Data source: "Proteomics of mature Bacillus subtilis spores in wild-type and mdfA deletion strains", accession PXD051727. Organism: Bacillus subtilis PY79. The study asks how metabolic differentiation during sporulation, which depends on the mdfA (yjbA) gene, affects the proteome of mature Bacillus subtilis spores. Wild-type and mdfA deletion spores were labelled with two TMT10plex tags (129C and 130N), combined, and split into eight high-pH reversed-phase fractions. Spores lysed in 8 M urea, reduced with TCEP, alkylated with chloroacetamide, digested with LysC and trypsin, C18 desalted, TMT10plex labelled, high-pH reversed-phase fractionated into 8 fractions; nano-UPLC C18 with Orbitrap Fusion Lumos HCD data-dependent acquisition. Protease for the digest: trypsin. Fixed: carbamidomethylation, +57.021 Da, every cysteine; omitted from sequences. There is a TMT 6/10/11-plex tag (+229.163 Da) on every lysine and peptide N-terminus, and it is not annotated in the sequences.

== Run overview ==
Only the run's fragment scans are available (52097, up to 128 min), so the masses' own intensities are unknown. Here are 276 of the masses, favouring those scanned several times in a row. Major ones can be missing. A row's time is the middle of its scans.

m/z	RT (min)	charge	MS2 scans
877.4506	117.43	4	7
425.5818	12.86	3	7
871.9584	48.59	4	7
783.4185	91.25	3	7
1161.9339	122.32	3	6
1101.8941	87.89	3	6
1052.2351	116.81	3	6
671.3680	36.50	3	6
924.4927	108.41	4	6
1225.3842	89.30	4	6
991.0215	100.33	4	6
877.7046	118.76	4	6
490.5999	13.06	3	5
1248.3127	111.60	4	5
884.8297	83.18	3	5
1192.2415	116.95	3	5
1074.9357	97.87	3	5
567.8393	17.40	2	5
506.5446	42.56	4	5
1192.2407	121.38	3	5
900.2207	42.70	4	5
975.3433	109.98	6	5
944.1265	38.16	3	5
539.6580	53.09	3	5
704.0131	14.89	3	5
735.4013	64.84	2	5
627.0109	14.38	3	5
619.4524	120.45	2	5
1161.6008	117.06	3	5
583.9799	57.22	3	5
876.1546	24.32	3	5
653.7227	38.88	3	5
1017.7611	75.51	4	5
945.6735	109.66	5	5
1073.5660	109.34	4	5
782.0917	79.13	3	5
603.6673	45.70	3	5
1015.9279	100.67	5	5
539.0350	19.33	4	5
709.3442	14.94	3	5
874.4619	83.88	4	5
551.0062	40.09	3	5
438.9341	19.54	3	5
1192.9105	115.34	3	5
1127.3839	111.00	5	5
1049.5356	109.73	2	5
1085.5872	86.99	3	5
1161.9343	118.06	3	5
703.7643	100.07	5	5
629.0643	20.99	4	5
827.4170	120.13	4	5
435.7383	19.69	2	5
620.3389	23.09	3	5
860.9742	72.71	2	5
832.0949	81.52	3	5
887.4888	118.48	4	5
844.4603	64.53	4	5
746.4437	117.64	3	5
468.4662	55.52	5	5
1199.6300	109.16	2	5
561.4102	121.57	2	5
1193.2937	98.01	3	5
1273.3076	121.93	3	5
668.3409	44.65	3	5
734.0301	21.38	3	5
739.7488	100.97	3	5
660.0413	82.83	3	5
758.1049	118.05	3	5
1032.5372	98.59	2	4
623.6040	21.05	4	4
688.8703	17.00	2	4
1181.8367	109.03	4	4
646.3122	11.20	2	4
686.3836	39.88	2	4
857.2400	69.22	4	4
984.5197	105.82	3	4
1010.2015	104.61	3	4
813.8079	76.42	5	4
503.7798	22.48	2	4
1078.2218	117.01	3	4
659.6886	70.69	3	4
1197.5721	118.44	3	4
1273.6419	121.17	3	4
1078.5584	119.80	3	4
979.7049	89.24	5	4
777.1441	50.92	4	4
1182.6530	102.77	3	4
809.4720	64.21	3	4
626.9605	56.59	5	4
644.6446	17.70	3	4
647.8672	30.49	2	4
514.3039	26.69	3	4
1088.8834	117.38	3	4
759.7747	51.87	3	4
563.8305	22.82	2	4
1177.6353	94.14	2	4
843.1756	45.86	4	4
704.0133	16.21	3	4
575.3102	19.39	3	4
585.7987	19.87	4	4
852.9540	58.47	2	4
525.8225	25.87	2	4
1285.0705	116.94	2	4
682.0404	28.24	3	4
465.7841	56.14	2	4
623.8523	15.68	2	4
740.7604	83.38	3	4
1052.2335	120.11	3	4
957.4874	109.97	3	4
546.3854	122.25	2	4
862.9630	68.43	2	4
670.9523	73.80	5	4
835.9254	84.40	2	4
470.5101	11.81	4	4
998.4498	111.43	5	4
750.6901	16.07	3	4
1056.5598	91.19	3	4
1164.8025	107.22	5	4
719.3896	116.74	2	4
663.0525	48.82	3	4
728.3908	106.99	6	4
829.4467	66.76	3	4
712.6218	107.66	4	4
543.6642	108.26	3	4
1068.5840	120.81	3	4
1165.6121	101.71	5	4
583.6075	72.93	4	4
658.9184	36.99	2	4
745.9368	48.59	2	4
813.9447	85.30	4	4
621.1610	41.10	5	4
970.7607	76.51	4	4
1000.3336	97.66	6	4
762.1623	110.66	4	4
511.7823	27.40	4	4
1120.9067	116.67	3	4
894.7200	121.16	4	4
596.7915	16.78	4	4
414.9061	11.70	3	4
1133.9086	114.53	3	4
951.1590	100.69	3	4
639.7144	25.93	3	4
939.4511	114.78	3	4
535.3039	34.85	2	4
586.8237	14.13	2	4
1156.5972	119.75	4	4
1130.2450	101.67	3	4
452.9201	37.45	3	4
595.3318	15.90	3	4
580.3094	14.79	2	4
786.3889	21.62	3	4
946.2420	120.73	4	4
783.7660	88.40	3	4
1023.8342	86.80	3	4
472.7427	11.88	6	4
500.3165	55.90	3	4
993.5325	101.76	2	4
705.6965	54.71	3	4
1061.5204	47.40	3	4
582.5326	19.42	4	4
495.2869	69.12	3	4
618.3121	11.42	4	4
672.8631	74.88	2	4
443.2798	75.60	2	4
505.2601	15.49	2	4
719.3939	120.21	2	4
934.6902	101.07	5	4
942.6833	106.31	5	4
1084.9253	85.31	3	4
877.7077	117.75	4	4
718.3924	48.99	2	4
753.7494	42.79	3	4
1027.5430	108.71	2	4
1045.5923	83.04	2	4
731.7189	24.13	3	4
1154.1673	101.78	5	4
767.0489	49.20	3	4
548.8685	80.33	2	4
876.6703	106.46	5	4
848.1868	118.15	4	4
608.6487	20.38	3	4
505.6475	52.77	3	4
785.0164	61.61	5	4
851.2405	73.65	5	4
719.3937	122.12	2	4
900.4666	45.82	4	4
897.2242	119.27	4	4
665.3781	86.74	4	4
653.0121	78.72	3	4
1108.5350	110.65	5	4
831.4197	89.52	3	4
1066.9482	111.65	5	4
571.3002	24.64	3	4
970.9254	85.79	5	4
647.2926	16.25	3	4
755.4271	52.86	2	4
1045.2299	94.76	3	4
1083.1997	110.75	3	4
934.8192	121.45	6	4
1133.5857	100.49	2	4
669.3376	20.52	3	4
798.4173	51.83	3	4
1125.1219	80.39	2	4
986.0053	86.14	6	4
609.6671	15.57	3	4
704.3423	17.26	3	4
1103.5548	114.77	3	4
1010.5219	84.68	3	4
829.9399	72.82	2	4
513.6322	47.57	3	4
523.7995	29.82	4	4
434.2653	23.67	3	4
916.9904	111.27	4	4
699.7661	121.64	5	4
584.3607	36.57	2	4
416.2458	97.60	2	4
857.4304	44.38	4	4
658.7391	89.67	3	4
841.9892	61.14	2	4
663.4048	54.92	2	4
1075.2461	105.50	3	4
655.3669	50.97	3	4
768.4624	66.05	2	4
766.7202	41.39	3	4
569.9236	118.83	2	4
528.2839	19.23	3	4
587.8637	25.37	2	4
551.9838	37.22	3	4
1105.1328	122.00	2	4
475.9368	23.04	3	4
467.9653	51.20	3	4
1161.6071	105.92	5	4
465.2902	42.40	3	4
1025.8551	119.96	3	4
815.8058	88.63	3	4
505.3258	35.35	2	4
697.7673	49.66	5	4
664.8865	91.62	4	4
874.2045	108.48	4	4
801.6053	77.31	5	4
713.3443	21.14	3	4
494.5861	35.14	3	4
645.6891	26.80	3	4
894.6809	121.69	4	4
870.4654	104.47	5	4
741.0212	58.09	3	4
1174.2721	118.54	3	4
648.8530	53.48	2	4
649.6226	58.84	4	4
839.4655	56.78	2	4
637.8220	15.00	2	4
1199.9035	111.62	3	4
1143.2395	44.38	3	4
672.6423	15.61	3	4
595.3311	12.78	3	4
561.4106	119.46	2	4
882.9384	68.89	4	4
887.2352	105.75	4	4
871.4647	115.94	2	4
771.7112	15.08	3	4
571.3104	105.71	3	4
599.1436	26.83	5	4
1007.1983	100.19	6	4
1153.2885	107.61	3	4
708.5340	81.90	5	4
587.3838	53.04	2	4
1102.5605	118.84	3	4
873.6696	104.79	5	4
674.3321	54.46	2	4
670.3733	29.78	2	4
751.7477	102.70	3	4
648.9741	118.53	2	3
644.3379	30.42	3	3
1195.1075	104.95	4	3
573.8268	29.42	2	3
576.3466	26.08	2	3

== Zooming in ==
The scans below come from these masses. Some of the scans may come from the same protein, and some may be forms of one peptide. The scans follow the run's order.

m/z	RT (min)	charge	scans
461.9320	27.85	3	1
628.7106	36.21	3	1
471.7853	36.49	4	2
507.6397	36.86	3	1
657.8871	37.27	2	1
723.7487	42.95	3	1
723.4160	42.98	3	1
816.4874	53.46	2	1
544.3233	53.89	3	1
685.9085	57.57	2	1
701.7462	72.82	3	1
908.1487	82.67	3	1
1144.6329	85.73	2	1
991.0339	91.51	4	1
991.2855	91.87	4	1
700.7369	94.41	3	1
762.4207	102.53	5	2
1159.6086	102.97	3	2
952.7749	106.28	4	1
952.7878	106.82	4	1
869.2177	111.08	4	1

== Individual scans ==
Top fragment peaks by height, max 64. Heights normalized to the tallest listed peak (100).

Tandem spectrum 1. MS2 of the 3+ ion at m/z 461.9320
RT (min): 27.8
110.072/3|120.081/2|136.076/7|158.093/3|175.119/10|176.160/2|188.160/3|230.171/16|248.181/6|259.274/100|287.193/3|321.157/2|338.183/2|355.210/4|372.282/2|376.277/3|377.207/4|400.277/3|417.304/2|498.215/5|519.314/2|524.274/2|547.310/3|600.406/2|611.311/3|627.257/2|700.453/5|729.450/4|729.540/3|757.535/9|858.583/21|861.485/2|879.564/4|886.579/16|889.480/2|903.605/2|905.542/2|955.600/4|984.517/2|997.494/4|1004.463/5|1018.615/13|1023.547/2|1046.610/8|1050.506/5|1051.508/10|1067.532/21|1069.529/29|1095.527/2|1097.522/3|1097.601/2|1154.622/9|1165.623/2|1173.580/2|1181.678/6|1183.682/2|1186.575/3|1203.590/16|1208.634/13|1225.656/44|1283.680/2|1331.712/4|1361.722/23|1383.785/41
Peptide candidates:
1) GLKECYR (probable)
Annotation:
m/z 175.119: y1 +R
m/z 338.183: y2 +Y
m/z 498.215: y3 +C
m/z 627.257: y4 +E
m/z 984.517: y5 +K
m/z 1097.601: y6 +L
m/z 287.193: b1 +G
m/z 400.277: b2 +L
m/z 757.535: b3 +K
m/z 886.579: b4 +E
m/z 1046.610: b5 +C
m/z 158.093: y1-NH3
m/z 321.157: y2-NH3
m/z 372.282: a2
m/z 729.540: a3
m/z 858.583: a4
m/z 1018.615: a5
m/z 1383.785: precursor
m/z 136.076: immonium Y
m/z 230.171: tag ion

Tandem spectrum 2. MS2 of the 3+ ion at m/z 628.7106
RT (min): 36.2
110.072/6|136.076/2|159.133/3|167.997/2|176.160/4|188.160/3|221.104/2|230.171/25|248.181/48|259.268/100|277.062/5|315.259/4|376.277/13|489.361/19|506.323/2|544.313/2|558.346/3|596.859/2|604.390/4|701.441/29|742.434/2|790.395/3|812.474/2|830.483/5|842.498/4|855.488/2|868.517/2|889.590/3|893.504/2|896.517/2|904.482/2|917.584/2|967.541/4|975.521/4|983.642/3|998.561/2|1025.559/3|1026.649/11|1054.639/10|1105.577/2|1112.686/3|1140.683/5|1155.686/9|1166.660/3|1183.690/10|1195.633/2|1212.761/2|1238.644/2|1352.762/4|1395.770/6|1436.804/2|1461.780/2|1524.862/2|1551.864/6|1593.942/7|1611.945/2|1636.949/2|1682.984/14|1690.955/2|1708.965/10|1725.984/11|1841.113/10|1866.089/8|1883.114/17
Peptide candidates:
1) IVPIQHHEPDLK (possible)
2) IVPIQHHEDPLK (unlikely)
Annotation for the first candidate:
m/z 376.277: y1 +K
m/z 489.361: y2 +L
m/z 604.390: y3 +D
m/z 701.441: y4 +P
m/z 830.483: y5 +E
m/z 967.541: y6 +H
m/z 917.584: b6
m/z 1054.639: b7 +H
m/z 1183.690: b8 +E
m/z 1395.770: b10 +PD
m/z 812.474: y5-H2O
m/z 1524.862: y11-NH3
m/z 1166.660: b8-NH3
m/z 315.259: a1
m/z 889.590: a6
m/z 1026.649: a7
m/z 1155.686: a8
m/z 110.072: immonium H
m/z 230.171: tag ion

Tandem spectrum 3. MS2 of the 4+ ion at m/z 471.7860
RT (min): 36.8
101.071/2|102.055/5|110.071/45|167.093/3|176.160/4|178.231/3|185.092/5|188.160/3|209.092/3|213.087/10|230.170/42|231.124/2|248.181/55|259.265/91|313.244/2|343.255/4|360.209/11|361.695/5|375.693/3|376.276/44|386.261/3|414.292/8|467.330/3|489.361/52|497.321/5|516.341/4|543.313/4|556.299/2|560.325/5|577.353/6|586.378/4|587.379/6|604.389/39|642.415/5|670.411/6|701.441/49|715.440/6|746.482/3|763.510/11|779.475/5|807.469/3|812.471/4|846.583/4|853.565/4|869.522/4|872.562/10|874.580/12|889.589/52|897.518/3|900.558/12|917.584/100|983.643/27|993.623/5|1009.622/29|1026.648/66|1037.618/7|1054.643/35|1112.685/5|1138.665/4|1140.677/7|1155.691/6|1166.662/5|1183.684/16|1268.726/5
Peptide candidates:
1) IVPIQHHEPDLK (possible)
2) IVPIQHHEDPLK (unlikely)
Annotation for the first candidate:
m/z 376.276: y1 +K
m/z 489.361: y2 +L
m/z 604.389: y3 +D
m/z 701.441: y4 +P
m/z 343.255: b1 +I
m/z 917.584: b6
m/z 1054.643: b7 +H
m/z 1183.684: b8 +E
m/z 586.378: y3-H2O
m/z 812.471: y5-H2O
m/z 900.558: b6-NH3
m/z 1037.618: b7-NH3
m/z 1166.662: b8-NH3
m/z 889.589: a6
m/z 1026.648: a7
m/z 1155.691: a8
m/z 185.092: int. PD-CO
m/z 213.087: int. PD
m/z 101.071: immonium Q
m/z 102.055: immonium E
m/z 110.071: immonium H
m/z 230.170: tag ion

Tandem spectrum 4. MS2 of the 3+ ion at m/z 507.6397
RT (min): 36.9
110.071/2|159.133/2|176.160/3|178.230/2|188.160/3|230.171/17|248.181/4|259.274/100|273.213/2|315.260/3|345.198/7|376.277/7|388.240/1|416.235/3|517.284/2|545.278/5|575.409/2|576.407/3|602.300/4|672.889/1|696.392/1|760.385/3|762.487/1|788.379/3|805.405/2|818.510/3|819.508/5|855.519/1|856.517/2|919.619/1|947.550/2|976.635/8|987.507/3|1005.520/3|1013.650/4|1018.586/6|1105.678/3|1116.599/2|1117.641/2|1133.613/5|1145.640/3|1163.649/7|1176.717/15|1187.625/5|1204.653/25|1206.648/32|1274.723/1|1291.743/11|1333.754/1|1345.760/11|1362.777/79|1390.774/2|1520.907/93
Peptide candidates:
1) DAEGWKK (probable)
Annotation:
m/z 376.277: y1 +K
m/z 919.619: y3 +WK
m/z 976.635: y4 +G
m/z 1105.678: y5 +E
m/z 1176.717: y6 +A
m/z 345.198: b1 +D
m/z 416.235: b2 +A
m/z 545.278: b3 +E
m/z 602.300: b4 +G
m/z 788.379: b5 +W
m/z 1145.640: b6 +K
m/z 388.240: a2
m/z 517.284: a3
m/z 760.385: a5
m/z 1117.641: a6
m/z 1520.907: precursor
m/z 230.171: tag ion

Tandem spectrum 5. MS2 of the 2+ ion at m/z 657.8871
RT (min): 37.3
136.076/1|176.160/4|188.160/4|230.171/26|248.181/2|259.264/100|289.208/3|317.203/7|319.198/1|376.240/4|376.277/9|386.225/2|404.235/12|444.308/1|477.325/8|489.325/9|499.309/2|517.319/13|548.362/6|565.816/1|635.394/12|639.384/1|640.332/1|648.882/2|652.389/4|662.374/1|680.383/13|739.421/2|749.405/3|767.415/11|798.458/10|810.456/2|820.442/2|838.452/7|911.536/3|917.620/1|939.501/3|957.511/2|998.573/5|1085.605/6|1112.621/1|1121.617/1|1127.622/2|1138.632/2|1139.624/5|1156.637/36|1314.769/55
Peptide candidates:
1) SSLYSATK (confident)
Annotation:
m/z 376.277: y1 +K
m/z 477.325: y2 +T
m/z 548.362: y3 +A
m/z 635.394: y4 +S
m/z 798.458: y5 +Y
m/z 911.536: y6 +L
m/z 998.573: y7 +S
m/z 317.203: b1 +S
m/z 404.235: b2 +S
m/z 517.319: b3 +L
m/z 680.383: b4 +Y
m/z 767.415: b5 +S
m/z 838.452: b6 +A
m/z 939.501: b7 +T
m/z 386.225: b2-H2O
m/z 499.309: b3-H2O
m/z 662.374: b4-H2O
m/z 749.405: b5-H2O
m/z 820.442: b6-H2O
m/z 289.208: a1
m/z 376.240: a2
m/z 489.325: a3
m/z 652.389: a4
m/z 739.421: a5
m/z 810.456: a6
m/z 648.882: precursor-H2O 2+
m/z 1314.769: precursor
m/z 136.076: immonium Y
m/z 230.171: tag ion

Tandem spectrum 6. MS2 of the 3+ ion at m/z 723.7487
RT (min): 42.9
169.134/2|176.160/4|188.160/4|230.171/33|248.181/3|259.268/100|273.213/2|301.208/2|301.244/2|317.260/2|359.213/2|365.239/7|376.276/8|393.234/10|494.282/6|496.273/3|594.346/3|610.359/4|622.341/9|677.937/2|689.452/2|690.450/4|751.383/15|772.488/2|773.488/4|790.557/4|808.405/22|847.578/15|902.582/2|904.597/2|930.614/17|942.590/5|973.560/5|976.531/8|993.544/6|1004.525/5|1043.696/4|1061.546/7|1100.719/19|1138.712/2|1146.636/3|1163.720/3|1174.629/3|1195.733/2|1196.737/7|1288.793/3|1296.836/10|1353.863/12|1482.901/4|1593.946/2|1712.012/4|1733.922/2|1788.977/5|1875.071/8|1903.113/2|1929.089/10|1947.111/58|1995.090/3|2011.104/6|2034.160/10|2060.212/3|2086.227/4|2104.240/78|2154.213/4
Peptide candidates:
1) YTQEGPVGLM[Oxidation]GGKK picked at isotope +1 (confident)
Annotation:
m/z 376.276: y1 +K
m/z 790.557: y3 +GK
m/z 847.578: y4 +G
m/z 393.234: b1 +Y
m/z 494.282: b2 +T
m/z 622.341: b3 +Q
m/z 751.383: b4 +E
m/z 808.405: b5 +G
m/z 1004.525: b7 +PV
m/z 1061.546: b8 +G
m/z 1174.629: b9 +L
m/z 930.614: y5-CH4SO
m/z 1043.696: y6-CH4SO
m/z 1100.719: y7-CH4SO
m/z 1296.836: y9-CH4SO
m/z 1353.863: y10-CH4SO
m/z 1482.901: y11-CH4SO
m/z 1712.012: y13-CH4SO
m/z 365.239: a1
m/z 594.346: a3
m/z 976.531: a7
m/z 1146.636: a9
m/z 230.171: tag ion

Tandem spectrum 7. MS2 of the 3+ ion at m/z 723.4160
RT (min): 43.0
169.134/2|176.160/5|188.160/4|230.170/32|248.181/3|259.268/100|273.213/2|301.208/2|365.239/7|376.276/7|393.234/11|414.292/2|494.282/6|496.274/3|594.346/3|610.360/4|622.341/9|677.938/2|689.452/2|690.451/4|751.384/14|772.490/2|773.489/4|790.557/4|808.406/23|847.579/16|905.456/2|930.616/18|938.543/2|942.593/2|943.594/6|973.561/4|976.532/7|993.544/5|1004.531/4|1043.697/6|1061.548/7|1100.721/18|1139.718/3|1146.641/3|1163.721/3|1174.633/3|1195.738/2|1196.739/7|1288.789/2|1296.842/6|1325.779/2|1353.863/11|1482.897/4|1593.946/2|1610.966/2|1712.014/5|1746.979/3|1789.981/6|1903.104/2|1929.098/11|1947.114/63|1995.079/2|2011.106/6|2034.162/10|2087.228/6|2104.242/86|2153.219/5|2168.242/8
Peptide candidates:
1) YTQEGPVGLM[Oxidation]GGKK (confident)
Annotation:
m/z 376.276: y1 +K
m/z 790.557: y3 +GK
m/z 847.579: y4 +G
m/z 393.234: b1 +Y
m/z 494.282: b2 +T
m/z 622.341: b3 +Q
m/z 751.384: b4 +E
m/z 808.406: b5 +G
m/z 905.456: b6 +P
m/z 1004.531: b7 +V
m/z 1061.548: b8 +G
m/z 1174.633: b9 +L
m/z 930.616: y5-CH4SO
m/z 1043.697: y6-CH4SO
m/z 1100.721: y7-CH4SO
m/z 1296.842: y9-CH4SO
m/z 1353.863: y10-CH4SO
m/z 1610.966: y12-CH4SO
m/z 1712.014: y13-CH4SO
m/z 365.239: a1
m/z 594.346: a3
m/z 976.532: a7
m/z 1146.641: a9
m/z 2168.242: precursor
m/z 230.170: tag ion

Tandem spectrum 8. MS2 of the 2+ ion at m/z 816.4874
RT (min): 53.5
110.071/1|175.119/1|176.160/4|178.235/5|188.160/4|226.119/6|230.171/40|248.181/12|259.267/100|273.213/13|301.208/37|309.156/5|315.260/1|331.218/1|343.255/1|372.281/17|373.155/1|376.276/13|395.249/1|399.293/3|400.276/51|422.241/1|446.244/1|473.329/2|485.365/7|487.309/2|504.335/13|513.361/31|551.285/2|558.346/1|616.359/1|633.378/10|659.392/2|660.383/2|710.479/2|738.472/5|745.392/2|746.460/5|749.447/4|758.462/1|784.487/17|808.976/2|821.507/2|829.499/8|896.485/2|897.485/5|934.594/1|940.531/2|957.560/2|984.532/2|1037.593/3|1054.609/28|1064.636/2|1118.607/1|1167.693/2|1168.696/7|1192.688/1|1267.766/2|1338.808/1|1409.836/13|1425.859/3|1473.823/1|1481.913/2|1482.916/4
Peptide candidates:
1) AVLPQM[Oxidation]LEQK picked at isotope +1 (confident)
Annotation:
m/z 376.276: y1 +K
m/z 504.335: y2 +Q
m/z 633.378: y3 +E
m/z 746.460: y4 +L
m/z 1118.607: y7 +PQM[Oxidation]
m/z 301.208: b1 +A
m/z 400.276: b2 +V
m/z 513.361: b3 +L
m/z 738.472: b5 +PQ
m/z 487.309: y2-NH3
m/z 829.499: y5-CH4SO
m/z 957.560: y6-CH4SO
m/z 1054.609: y7-CH4SO
m/z 1167.693: y8-CH4SO
m/z 821.507: b6-CH4SO
m/z 934.594: b7-CH4SO
m/z 273.213: a1
m/z 372.281: a2
m/z 485.365: a3
m/z 710.479: a5
m/z 373.155: int. PQM[Oxidation]
m/z 230.171: tag ion
m/z 1168.696: y8-CH4SO isotope

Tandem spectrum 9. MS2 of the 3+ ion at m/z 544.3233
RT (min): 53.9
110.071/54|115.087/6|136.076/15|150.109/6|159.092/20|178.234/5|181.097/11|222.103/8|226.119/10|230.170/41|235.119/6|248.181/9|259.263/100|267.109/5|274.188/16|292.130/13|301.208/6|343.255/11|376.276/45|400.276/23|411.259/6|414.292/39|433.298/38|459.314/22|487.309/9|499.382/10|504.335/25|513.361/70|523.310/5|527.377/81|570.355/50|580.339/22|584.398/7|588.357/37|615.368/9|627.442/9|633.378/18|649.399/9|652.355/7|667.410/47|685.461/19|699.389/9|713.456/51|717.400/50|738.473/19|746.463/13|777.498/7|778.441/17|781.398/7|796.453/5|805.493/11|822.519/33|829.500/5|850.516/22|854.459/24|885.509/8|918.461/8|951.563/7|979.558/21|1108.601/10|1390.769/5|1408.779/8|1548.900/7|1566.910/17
Peptide candidates:
1) AVLPQM[Oxidation]LEQK (confident)
Annotation:
m/z 376.276: y1 +K
m/z 504.335: y2 +Q
m/z 633.378: y3 +E
m/z 746.463: y4 +L
m/z 301.208: b1 +A
m/z 400.276: b2 +V
m/z 513.361: b3 +L
m/z 738.473: b5 +PQ
m/z 885.509: b6 +M[Oxidation]
m/z 487.309: y2-NH3
m/z 615.368: y3-H2O
m/z 829.500: y5-CH4SO
m/z 230.170: tag ion
Looks chimeric with: LALWHEEM[Oxidation]K [z=3] - b2 414.292, y2 523.310, b3 527.377, y3 652.355, b4 713.456, y4 781.398, b5 850.516, y5 918.461, b6 979.558, b7 1108.601

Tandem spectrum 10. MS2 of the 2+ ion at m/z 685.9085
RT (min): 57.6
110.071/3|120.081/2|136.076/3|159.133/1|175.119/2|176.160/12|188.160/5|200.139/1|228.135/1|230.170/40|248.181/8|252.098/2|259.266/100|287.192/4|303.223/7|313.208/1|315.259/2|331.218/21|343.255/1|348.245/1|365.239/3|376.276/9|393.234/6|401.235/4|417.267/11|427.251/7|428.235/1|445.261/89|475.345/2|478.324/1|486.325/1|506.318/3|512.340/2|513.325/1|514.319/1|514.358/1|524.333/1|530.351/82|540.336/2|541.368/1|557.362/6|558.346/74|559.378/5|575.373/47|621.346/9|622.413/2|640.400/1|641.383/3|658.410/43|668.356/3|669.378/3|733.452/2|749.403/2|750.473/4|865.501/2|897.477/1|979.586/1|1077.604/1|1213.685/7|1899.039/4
Peptide candidates:
1) YLN[Deamidated]QFVK (probable)
Annotation:
m/z 376.276: y1 +K
m/z 475.345: y2 +V
m/z 622.413: y3 +F
m/z 750.473: y4 +Q
m/z 865.501: y5 +N[Deamidated]
m/z 393.234: b1 +Y
m/z 506.318: b2 +L
m/z 621.346: b3 +N[Deamidated]
m/z 749.403: b4 +Q
m/z 733.452: y4-NH3
m/z 365.239: a1
m/z 478.324: a2
m/z 120.081: immonium F
m/z 136.076: immonium Y
m/z 230.170: tag ion

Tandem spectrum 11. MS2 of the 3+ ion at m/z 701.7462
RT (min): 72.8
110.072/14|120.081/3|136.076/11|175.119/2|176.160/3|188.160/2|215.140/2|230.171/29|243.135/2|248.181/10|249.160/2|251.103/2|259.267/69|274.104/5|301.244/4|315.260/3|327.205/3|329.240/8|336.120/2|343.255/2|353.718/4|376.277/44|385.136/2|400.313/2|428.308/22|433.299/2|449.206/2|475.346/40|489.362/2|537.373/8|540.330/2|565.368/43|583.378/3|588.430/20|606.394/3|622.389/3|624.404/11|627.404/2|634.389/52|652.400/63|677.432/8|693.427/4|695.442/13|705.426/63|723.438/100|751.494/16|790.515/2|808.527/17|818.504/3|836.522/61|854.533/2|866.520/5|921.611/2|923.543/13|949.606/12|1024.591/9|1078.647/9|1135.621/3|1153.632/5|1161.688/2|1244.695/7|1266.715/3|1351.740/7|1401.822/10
Peptide candidates:
1) VVHSALLETGDYLVK picked at isotope +1 (confident)
Annotation:
m/z 376.277: y1 +K
m/z 475.346: y2 +V
m/z 588.430: y3 +L
m/z 751.494: y4 +Y
m/z 866.520: y5 +D
m/z 923.543: y6 +G
m/z 1024.591: y7 +T
m/z 1153.632: y8 +E
m/z 1266.715: y9 +L
m/z 329.240: b1 +V
m/z 428.308: b2 +V
m/z 565.368: b3 +H
m/z 652.400: b4 +S
m/z 723.438: b5 +A
m/z 836.522: b6 +L
m/z 949.606: b7 +L
m/z 1078.647: b8 +E
m/z 1351.740: b11 +TGD
m/z 1135.621: y8-H2O
m/z 634.389: b4-H2O
m/z 705.426: b5-H2O
m/z 818.504: b6-H2O
m/z 1161.688: b9-H2O
m/z 301.244: a1
m/z 400.313: a2
m/z 537.373: a3
m/z 624.404: a4
m/z 695.442: a5
m/z 808.527: a6
m/z 921.611: a7
m/z 215.140: int. LE-CO
m/z 243.135: int. LE
m/z 274.104: int. TGD
m/z 336.120: int. GDY
m/z 449.206: int. GDYL
m/z 110.072: immonium H
m/z 136.076: immonium Y
m/z 230.171: tag ion

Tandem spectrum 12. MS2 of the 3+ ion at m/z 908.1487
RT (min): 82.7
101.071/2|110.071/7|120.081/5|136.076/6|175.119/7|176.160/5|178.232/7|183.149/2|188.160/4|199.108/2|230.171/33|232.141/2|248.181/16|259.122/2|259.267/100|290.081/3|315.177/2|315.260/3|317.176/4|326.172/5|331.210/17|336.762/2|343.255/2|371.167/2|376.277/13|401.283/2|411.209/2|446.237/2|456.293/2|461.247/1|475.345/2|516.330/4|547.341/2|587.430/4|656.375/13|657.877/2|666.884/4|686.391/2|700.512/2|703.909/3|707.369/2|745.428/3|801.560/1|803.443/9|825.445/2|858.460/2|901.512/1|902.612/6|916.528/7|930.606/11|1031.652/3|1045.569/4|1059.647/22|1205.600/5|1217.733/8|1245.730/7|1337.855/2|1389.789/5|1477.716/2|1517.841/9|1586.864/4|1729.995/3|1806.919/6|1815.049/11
Peptide candidates:
1) KITEEWSGQCEIFPLDVGR (possible)
2) KITEEWSGQCELFPLDVGR (possible)
Annotation for the first candidate:
m/z 175.119: y1 +R
m/z 232.141: y2 +G
m/z 331.210: y3 +V
m/z 446.237: y4 +D
m/z 656.375: y6 +PL
m/z 803.443: y7 +F
m/z 916.528: y8 +I
m/z 1045.569: y9 +E
m/z 1205.600: y10 +C
m/z 1477.716: y13 +SGQ
m/z 587.430: b1 +K
m/z 700.512: b2 +I
m/z 801.560: b3 +T
m/z 401.283: b3 2+
m/z 930.606: b4 +E
m/z 1059.647: b5 +E
m/z 1245.730: b6 +W
m/z 666.884: b7 2+ +S
m/z 1389.789: b8 +G
m/z 1517.841: b9 +Q
m/z 1806.919: b11 +CE
m/z 657.877: b7-H2O 2+
m/z 686.391: b8-H2O 2+
m/z 902.612: a4
m/z 1031.652: a5
m/z 1217.733: a6
m/z 326.172: int. PLD
m/z 101.071: immonium Q
m/z 120.081: immonium F
m/z 230.171: tag ion

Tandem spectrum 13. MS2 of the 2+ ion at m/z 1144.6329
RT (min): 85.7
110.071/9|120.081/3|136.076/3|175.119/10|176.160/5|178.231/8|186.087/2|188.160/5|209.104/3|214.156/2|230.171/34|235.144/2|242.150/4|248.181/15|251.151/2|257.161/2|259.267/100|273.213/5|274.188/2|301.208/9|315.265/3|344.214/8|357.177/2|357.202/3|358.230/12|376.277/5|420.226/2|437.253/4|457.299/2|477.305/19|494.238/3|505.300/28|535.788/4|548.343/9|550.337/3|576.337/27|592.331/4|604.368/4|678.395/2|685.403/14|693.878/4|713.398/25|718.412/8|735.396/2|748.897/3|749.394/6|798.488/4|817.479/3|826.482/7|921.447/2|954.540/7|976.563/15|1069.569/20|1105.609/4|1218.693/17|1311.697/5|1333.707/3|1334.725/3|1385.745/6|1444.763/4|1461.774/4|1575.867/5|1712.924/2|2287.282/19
Peptide candidates: no confident match

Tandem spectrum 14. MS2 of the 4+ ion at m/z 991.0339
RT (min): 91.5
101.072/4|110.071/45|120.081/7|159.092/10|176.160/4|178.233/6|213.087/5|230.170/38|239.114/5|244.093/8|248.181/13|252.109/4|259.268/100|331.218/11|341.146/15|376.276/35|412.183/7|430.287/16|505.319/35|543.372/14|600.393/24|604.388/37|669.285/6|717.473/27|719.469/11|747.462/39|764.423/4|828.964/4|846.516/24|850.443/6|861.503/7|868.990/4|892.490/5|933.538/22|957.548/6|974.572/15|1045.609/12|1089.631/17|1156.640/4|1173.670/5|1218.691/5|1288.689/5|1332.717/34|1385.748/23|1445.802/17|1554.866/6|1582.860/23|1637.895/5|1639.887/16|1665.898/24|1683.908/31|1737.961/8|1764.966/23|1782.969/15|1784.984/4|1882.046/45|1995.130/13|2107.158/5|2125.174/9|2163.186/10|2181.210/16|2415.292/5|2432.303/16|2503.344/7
Peptide candidates:
1) TVLGFWGVQDLHTVVIEGHNAAPDQAQEIVEK picked at isotope +2 (confident)
Annotation:
m/z 376.276: y1 +K
m/z 505.319: y2 +E
m/z 604.388: y3 +V
m/z 717.473: y4 +I
m/z 846.516: y5 +E
m/z 974.572: y6 +Q
m/z 1045.609: y7 +A
m/z 1173.670: y8 +Q
m/z 1288.689: y9 +D
m/z 1385.748: y10 +P
m/z 764.423: y12 2+ +AA
m/z 331.218: b1 +T
m/z 430.287: b2 +V
m/z 543.372: b3 +L
m/z 600.393: b4 +G
m/z 747.462: b5 +F
m/z 933.538: b6 +W
m/z 1089.631: b8 +GV
m/z 1332.717: b10 +QD
m/z 1445.802: b11 +L
m/z 1582.860: b12 +H
m/z 1683.908: b13 +T
m/z 1782.969: b14 +V
m/z 1882.046: b15 +V
m/z 1995.130: b16 +I
m/z 2181.210: b18 +EG
m/z 2432.303: b20 +HN
m/z 2503.344: b21 +A
m/z 957.548: y6-NH3
m/z 1156.640: y8-NH3
m/z 1665.898: b13-H2O
m/z 1764.966: b14-H2O
m/z 2107.158: b17-NH3
m/z 2163.186: b18-H2O
m/z 719.469: a5
m/z 1554.866: a12
m/z 213.087: int. PD
m/z 239.114: int. HT
m/z 244.093: int. QD
m/z 252.109: int. HN
m/z 341.146: int. PDQ
m/z 412.183: int. APDQ
m/z 669.285: int. PDQAQE
m/z 101.072: immonium Q
m/z 110.071: immonium H
m/z 120.081: immonium F
m/z 159.092: immonium W
m/z 230.170: tag ion

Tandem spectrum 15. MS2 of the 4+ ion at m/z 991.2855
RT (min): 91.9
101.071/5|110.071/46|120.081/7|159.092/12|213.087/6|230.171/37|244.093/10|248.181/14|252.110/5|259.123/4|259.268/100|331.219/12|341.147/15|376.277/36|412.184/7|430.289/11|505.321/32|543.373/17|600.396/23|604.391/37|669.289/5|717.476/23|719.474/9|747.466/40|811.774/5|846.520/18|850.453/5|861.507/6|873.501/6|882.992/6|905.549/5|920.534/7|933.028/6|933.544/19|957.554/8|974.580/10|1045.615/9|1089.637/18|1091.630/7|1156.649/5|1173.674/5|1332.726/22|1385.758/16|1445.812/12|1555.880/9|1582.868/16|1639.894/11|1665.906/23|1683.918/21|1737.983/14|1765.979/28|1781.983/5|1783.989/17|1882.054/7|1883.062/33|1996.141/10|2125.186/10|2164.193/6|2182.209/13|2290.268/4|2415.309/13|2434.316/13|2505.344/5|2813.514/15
Peptide candidates:
1) TVLGFWGVQDLHTVVIEGHNAAPDQAQEIVEK picked at isotope +3 (probable)
Annotation:
m/z 376.277: y1 +K
m/z 505.321: y2 +E
m/z 604.391: y3 +V
m/z 717.476: y4 +I
m/z 846.520: y5 +E
m/z 974.580: y6 +Q
m/z 1045.615: y7 +A
m/z 1173.674: y8 +Q
m/z 1385.758: y10 +PD
m/z 331.219: b1 +T
m/z 430.289: b2 +V
m/z 543.373: b3 +L
m/z 600.396: b4 +G
m/z 747.466: b5 +F
m/z 933.544: b6 +W
m/z 1089.637: b8 +GV
m/z 1332.726: b10 +QD
m/z 1445.812: b11 +L
m/z 1582.868: b12 +H
m/z 1683.918: b13 +T
m/z 1882.054: b15 +VV
m/z 957.554: y6-NH3
m/z 1156.649: y8-NH3
m/z 1665.906: b13-H2O
m/z 882.992: b14-H2O 2+
m/z 2164.193: b18-NH3
m/z 719.474: a5
m/z 905.549: a6
m/z 213.087: int. PD
m/z 244.093: int. QD
m/z 252.110: int. HN
m/z 341.147: int. PDQ
m/z 412.184: int. APDQ
m/z 669.289: int. PDQAQE
m/z 101.071: immonium Q
m/z 110.071: immonium H
m/z 120.081: immonium F
m/z 159.092: immonium W
m/z 230.171: tag ion
m/z 1883.062: b15 isotope

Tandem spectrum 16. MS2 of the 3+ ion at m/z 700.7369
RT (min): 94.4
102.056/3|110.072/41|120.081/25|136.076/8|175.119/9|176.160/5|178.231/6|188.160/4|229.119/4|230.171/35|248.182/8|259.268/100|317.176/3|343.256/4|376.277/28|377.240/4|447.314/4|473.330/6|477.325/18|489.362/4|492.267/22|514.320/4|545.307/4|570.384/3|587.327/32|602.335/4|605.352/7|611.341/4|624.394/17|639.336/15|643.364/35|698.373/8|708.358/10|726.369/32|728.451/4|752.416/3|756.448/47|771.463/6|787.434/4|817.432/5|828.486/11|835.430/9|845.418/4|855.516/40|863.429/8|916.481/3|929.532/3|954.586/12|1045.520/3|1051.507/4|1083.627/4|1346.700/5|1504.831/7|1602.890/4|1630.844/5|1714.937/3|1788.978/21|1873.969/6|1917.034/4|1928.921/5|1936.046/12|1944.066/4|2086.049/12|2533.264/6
Peptide candidates: unknown
Part of the spectrum fits: QGVEIVVESTGFFTK [z=3] - y1 376.277, y2 477.325, b3 514.320, y3 624.394, b4 643.364, b5 756.448, y4 771.463, y5 828.486, b6 855.516, y6 929.532, b7 954.586, b8 1083.627

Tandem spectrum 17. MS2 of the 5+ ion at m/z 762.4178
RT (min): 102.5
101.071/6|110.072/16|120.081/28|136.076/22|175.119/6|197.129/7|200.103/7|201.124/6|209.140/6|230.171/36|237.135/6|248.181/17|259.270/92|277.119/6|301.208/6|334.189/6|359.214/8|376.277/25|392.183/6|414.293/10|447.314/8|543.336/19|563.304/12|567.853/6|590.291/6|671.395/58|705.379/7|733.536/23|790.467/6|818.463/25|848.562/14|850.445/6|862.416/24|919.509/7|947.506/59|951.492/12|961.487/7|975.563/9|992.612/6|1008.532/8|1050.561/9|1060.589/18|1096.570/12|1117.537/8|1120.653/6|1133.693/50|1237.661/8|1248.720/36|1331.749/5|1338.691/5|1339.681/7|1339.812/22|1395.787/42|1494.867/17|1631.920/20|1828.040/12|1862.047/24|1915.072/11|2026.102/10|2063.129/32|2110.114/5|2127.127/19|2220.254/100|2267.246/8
Peptide candidates:
1) ALEQFELYDLAQIQSPVHVFN[Deamidated]GLDDKK picked at isotope +2 (probable)
Annotation:
m/z 376.277: y1 +K
m/z 733.536: y2 +K
m/z 848.562: y3 +D
m/z 1133.693: y6 +GLD
m/z 1248.720: y7 +N[Deamidated]
m/z 1395.787: y8 +F
m/z 1494.867: y9 +V
m/z 1631.920: y10 +H
m/z 1828.040: y12 +PV
m/z 1915.072: y13 +S
m/z 301.208: b1 +A
m/z 414.293: b2 +L
m/z 543.336: b3 +E
m/z 671.395: b4 +Q
m/z 818.463: b5 +F
m/z 947.506: b6 +E
m/z 1060.589: b7 +L
m/z 1338.691: b9 +YD
m/z 2026.102: y14-NH3
m/z 2267.246: y16-NH3
m/z 790.467: a5
m/z 919.509: a6
m/z 197.129: int. PV
m/z 200.103: int. AQ
m/z 209.140: int. VH-CO
m/z 237.135: int. VH
m/z 277.119: int. FE
m/z 334.189: int. PVH
m/z 392.183: int. LYD
m/z 101.071: immonium Q
m/z 110.072: immonium H
m/z 120.081: immonium F
m/z 136.076: immonium Y
m/z 230.171: tag ion

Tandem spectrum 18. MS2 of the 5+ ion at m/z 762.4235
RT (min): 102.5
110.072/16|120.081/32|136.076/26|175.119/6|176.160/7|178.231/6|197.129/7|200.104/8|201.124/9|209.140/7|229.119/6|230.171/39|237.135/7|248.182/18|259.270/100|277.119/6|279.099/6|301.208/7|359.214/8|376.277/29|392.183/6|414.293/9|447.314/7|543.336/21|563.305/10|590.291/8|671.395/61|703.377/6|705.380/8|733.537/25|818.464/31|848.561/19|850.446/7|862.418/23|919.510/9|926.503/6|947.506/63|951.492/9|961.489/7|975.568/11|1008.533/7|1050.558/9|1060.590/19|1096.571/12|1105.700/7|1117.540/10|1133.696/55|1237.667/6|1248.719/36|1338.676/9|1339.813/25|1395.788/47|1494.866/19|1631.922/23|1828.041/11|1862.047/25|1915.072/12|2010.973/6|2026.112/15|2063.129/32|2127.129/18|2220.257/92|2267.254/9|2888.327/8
Peptide candidates:
1) ALEQFELYDLAQIQSPVHVFN[Deamidated]GLDDKK picked at isotope +2 (probable)
Annotation:
m/z 376.277: y1 +K
m/z 733.537: y2 +K
m/z 848.561: y3 +D
m/z 1133.696: y6 +GLD
m/z 1248.719: y7 +N[Deamidated]
m/z 1395.788: y8 +F
m/z 1494.866: y9 +V
m/z 1631.922: y10 +H
m/z 1828.041: y12 +PV
m/z 1915.072: y13 +S
m/z 301.208: b1 +A
m/z 414.293: b2 +L
m/z 543.336: b3 +E
m/z 671.395: b4 +Q
m/z 818.464: b5 +F
m/z 947.506: b6 +E
m/z 1060.590: b7 +L
m/z 1338.676: b9 +YD
m/z 2026.112: y14-NH3
m/z 2267.254: y16-NH3
m/z 919.510: a6
m/z 197.129: int. PV
m/z 200.104: int. AQ
m/z 201.124: int. DL-CO
m/z 209.140: int. VH-CO
m/z 229.119: int. DL
m/z 237.135: int. VH
m/z 277.119: int. FE
m/z 279.099: int. YD
m/z 392.183: int. LYD
m/z 110.072: immonium H
m/z 120.081: immonium F
m/z 136.076: immonium Y
m/z 230.171: tag ion

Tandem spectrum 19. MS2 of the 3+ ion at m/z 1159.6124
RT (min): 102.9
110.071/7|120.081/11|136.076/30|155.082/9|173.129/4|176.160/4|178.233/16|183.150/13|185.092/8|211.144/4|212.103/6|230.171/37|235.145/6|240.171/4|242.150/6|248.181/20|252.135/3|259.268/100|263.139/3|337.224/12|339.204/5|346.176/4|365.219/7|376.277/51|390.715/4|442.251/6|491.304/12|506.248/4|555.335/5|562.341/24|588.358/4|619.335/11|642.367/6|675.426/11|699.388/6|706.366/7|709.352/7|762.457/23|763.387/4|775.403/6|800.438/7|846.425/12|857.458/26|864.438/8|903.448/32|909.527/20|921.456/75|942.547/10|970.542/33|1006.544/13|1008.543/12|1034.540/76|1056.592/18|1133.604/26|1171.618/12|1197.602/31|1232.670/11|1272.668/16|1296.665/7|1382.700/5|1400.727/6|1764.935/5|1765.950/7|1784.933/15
Peptide candidates:
1) M[Oxidation]ELSGTGIYVTTVNPGPIQTDFFSIADK picked at isotope +1 (probable)
Annotation:
m/z 376.277: y1 +K
m/z 491.304: y2 +D
m/z 562.341: y3 +A
m/z 675.426: y4 +I
m/z 762.457: y5 +S
m/z 909.527: y6 +F
m/z 1056.592: y7 +F
m/z 1171.618: y8 +D
m/z 1272.668: y9 +T
m/z 1400.727: y10 +Q
m/z 1764.935: y14
m/z 506.248: b2 +M[Oxidation]E
m/z 619.335: b3 +L
m/z 706.366: b4 +S
m/z 763.387: b5 +G
m/z 864.438: b6 +T
m/z 921.456: b7 +G
m/z 1034.540: b8 +I
m/z 1197.602: b9 +Y
m/z 1296.665: b10 +V
m/z 442.251: b2-CH4SO
m/z 555.335: b3-CH4SO
m/z 642.367: b4-CH4SO
m/z 699.388: b5-CH4SO
m/z 800.438: b6-CH4SO
m/z 846.425: b6-H2O
m/z 857.458: b7-CH4SO
m/z 903.448: b7-H2O
m/z 970.542: b8-CH4SO
m/z 1133.604: b9-CH4SO
m/z 1232.670: b10-CH4SO
m/z 1006.544: a8
m/z 155.082: int. PG
m/z 183.150: int. PI-CO
m/z 211.144: int. PI
m/z 212.103: int. NP
m/z 235.145: int. YV-CO
m/z 242.150: int. IQ
m/z 252.135: int. PGP
m/z 263.139: int. YV
m/z 339.204: int. PIQ
m/z 365.219: int. PGPI
m/z 120.081: immonium F
m/z 136.076: immonium Y
m/z 230.171: tag ion
m/z 1765.950: y14 isotope

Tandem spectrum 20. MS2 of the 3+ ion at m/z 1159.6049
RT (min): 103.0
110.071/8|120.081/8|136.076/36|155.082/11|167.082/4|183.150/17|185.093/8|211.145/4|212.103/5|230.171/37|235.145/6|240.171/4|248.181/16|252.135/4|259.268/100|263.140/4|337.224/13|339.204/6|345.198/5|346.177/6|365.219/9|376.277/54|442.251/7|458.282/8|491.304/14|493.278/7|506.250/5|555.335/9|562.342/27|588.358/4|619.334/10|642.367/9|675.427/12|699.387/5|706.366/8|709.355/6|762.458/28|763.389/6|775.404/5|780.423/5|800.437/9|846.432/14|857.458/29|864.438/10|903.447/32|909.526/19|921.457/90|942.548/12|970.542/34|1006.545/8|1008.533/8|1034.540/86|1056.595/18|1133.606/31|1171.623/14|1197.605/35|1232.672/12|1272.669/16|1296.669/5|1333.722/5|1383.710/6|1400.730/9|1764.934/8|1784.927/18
Peptide candidates:
1) M[Oxidation]ELSGTGIYVTTVNPGPIQTDFFSIADK picked at isotope +1 (possible)
2) M[Oxidation]ELSGTGIYVTTVN[Deamidated]PGPIQTDFFSIADK (unlikely)
Annotation for the first candidate:
m/z 376.277: y1 +K
m/z 491.304: y2 +D
m/z 562.342: y3 +A
m/z 675.427: y4 +I
m/z 762.458: y5 +S
m/z 909.526: y6 +F
m/z 1056.595: y7 +F
m/z 1171.623: y8 +D
m/z 1272.669: y9 +T
m/z 1400.730: y10 +Q
m/z 1764.934: y14
m/z 506.250: b2 +M[Oxidation]E
m/z 619.334: b3 +L
m/z 706.366: b4 +S
m/z 763.389: b5 +G
m/z 864.438: b6 +T
m/z 921.457: b7 +G
m/z 1034.540: b8 +I
m/z 1197.605: b9 +Y
m/z 1296.669: b10 +V
m/z 1383.710: y10-NH3
m/z 442.251: b2-CH4SO
m/z 555.335: b3-CH4SO
m/z 642.367: b4-CH4SO
m/z 699.387: b5-CH4SO
m/z 800.437: b6-CH4SO
m/z 846.432: b6-H2O
m/z 857.458: b7-CH4SO
m/z 903.447: b7-H2O
m/z 970.542: b8-CH4SO
m/z 1133.606: b9-CH4SO
m/z 1232.672: b10-CH4SO
m/z 1333.722: b11-CH4SO
m/z 1006.545: a8
m/z 155.082: int. PG
m/z 183.150: int. PI-CO
m/z 211.145: int. PI
m/z 212.103: int. NP
m/z 235.145: int. YV-CO
m/z 252.135: int. PGP
m/z 263.140: int. YV
m/z 339.204: int. PIQ
m/z 365.219: int. PGPI
m/z 493.278: int. PGPIQ
m/z 120.081: immonium F
m/z 136.076: immonium Y
m/z 230.171: tag ion

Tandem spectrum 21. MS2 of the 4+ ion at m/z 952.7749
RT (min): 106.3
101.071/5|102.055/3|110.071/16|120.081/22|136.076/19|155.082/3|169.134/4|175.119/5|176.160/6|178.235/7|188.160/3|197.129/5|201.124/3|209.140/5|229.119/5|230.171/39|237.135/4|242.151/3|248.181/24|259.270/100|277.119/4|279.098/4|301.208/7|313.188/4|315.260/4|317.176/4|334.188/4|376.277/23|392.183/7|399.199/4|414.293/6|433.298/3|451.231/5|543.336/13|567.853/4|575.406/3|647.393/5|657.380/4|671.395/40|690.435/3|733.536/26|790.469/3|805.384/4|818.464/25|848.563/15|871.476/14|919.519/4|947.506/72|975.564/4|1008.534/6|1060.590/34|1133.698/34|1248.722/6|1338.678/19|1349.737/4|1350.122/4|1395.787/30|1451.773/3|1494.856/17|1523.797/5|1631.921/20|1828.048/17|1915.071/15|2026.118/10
Peptide candidates:
1) ALEQFELYDLAQIQSPVHVFN[Deamidated]GLDDKK picked at isotope +2 (probable)
Annotation:
m/z 376.277: y1 +K
m/z 733.536: y2 +K
m/z 848.563: y3 +D
m/z 1133.698: y6 +GLD
m/z 1248.722: y7 +N[Deamidated]
m/z 1395.787: y8 +F
m/z 1494.856: y9 +V
m/z 1631.921: y10 +H
m/z 1828.048: y12 +PV
m/z 1915.071: y13 +S
m/z 301.208: b1 +A
m/z 414.293: b2 +L
m/z 543.336: b3 +E
m/z 671.395: b4 +Q
m/z 818.464: b5 +F
m/z 947.506: b6 +E
m/z 1060.590: b7 +L
m/z 1338.678: b9 +YD
m/z 1451.773: b10 +L
m/z 2026.118: y14-NH3
m/z 790.469: a5
m/z 169.134: int. PV-CO
m/z 197.129: int. PV
m/z 201.124: int. DL-CO
m/z 209.140: int. VH-CO
m/z 229.119: int. DL
m/z 237.135: int. VH
m/z 242.151: int. QI
m/z 277.119: int. FE
m/z 279.098: int. YD
m/z 313.188: int. LAQ
m/z 334.188: int. PVH
m/z 392.183: int. LYD
m/z 101.071: immonium Q
m/z 102.055: immonium E
m/z 110.071: immonium H
m/z 120.081: immonium F
m/z 136.076: immonium Y
m/z 230.171: tag ion

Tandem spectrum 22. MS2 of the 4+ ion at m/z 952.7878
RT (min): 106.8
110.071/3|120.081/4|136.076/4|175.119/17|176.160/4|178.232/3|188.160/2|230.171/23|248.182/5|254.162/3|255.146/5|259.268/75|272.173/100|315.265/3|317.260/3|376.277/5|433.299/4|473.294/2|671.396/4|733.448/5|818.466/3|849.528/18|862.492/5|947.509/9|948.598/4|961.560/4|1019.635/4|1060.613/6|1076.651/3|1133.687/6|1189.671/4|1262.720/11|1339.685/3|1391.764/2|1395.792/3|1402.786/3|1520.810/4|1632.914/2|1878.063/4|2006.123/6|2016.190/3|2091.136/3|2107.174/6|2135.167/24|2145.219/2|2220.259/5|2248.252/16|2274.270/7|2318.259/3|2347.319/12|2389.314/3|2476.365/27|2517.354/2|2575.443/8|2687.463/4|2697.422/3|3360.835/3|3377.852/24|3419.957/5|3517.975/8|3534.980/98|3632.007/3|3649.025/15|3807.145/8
Peptide candidates:
1) ALEQFELYDLAQIQSPVHVFN[Deamidated]GLDDKK picked at isotope +2 (likely)
2) ALEQFELYDLAQIQSPVHVFNGLDDKK picked at isotope +3 (unlikely)
Annotation for the first candidate:
m/z 376.277: y1 +K
m/z 1395.792: y8
m/z 671.396: b4
m/z 818.466: b5 +F
m/z 947.509: b6 +E
m/z 473.294: y4-H2O 2+
m/z 110.071: immonium H
m/z 120.081: immonium F
m/z 136.076: immonium Y
m/z 230.171: tag ion

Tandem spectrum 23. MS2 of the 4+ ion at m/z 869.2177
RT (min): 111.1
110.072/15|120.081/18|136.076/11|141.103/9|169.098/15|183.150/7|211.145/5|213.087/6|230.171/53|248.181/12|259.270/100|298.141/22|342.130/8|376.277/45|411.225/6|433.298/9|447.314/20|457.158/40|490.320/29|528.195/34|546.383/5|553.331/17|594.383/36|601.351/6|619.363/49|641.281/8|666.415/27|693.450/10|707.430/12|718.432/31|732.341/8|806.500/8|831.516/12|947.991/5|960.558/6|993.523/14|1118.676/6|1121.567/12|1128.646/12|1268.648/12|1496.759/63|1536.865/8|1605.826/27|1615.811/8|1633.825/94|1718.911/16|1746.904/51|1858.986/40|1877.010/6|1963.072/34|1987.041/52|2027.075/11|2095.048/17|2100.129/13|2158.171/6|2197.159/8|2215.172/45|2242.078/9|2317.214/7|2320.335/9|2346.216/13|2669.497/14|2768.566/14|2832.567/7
Peptide candidates:
1) VSHLPDDQFLDHIIQLGGMPAELVENK (confident)
Annotation:
m/z 376.277: y1 +K
m/z 490.320: y2 +N
m/z 619.363: y3 +E
m/z 718.432: y4 +V
m/z 831.516: y5 +L
m/z 960.558: y6 +E
m/z 1128.646: y8 +PA
m/z 553.331: b3 +VSH
m/z 666.415: b4 +L
m/z 993.523: b7 +PDD
m/z 1268.648: b9 +QF
m/z 1496.759: b11 +LD
m/z 1633.825: b12 +H
m/z 1746.904: b13 +I
m/z 2158.171: b17
m/z 2215.172: b18 +G
m/z 2346.216: b19 +M
m/z 601.351: y3-H2O
m/z 1615.811: b12-H2O
m/z 2197.159: b18-H2O
m/z 1605.826: a12
m/z 1718.911: a13
m/z 141.103: int. PA-CO
m/z 169.098: int. PA
m/z 183.150: int. LP-CO
m/z 211.145: int. LP
m/z 213.087: int. PD
m/z 298.141: int. PAE
m/z 411.225: int. PAEL
m/z 110.072: immonium H
m/z 120.081: immonium F
m/z 230.171: tag ion

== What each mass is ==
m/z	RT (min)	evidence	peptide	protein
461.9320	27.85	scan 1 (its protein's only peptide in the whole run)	GLKECYR	yxbB (rests on one peptide)
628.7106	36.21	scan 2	IVPIQHHEPDLK (uncertain)	-
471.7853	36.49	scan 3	IVPIQHHEPDLK (only a guess)	-
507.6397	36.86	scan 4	DAEGWKK	srfAD
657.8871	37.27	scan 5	SSLYSATK	yqjQ
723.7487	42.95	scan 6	YTQEGPVGLM[Oxidation]GGKK picked at isotope +1	azoR1
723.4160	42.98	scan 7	YTQEGPVGLM[Oxidation]GGKK	azoR1
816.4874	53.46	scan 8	AVLPQM[Oxidation]LEQK picked at isotope +1	yqjQ
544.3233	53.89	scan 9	AVLPQM[Oxidation]LEQK	yqjQ
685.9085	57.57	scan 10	YLN[Deamidated]QFVK	azoR1
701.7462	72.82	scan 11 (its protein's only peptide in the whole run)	VVHSALLETGDYLVK picked at isotope +1	mtlD (rests on one peptide)
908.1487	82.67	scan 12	KITEEWSGQCEIFPLDVGR (I or L uncertain)	yqjQ
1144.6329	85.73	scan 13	unlabelled	-
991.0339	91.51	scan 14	TVLGFWGVQDLHTVVIEGHNAAPDQAQEIVEK picked at isotope +2	azoR1
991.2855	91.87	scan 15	TVLGFWGVQDLHTVVIEGHNAAPDQAQEIVEK picked at isotope +3	azoR1
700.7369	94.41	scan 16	unlabelled	-
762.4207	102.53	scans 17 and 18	ALEQFELYDLAQIQSPVHVFN[Deamidated]GLDDKK picked at isotope +2	srfAD
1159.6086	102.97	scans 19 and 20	M[Oxidation]ELSGTGIYVTTVNPGPIQTDFFSIADK picked at isotope +1	yqjQ
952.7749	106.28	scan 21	ALEQFELYDLAQIQSPVHVFN[Deamidated]GLDDKK picked at isotope +2	srfAD
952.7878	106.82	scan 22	ALEQFELYDLAQIQSPVHVFN[Deamidated]GLDDKK picked at isotope +2 (uncertain)	srfAD
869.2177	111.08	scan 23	VSHLPDDQFLDHIIQLGGMPAELVENK	srfAD

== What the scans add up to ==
- Scans 4, 17, 18, 21, 22 and 23: 3 peptides of Surfactin synthase thioesterase subunit (srfAD, Q08788). These scans cover residues 124-150, 166-192 and 196-202 of its 242 residues.
- Scans 5, 8, 9, 12, 19 and 20: 4 peptides of Uncharacterized oxidoreductase YqjQ (yqjQ, P54554). These scans cover residues 49-67, 121-130, 149-156 and 168-195 of its 259 residues.
- Scans 6, 7, 10, 14 and 15: 3 peptides of FMN-dependent NADH:quinone oxidoreductase 1 (azoR1, O35022). These scans cover residues 83-89, 124-137 and 165-196 of its 208 residues.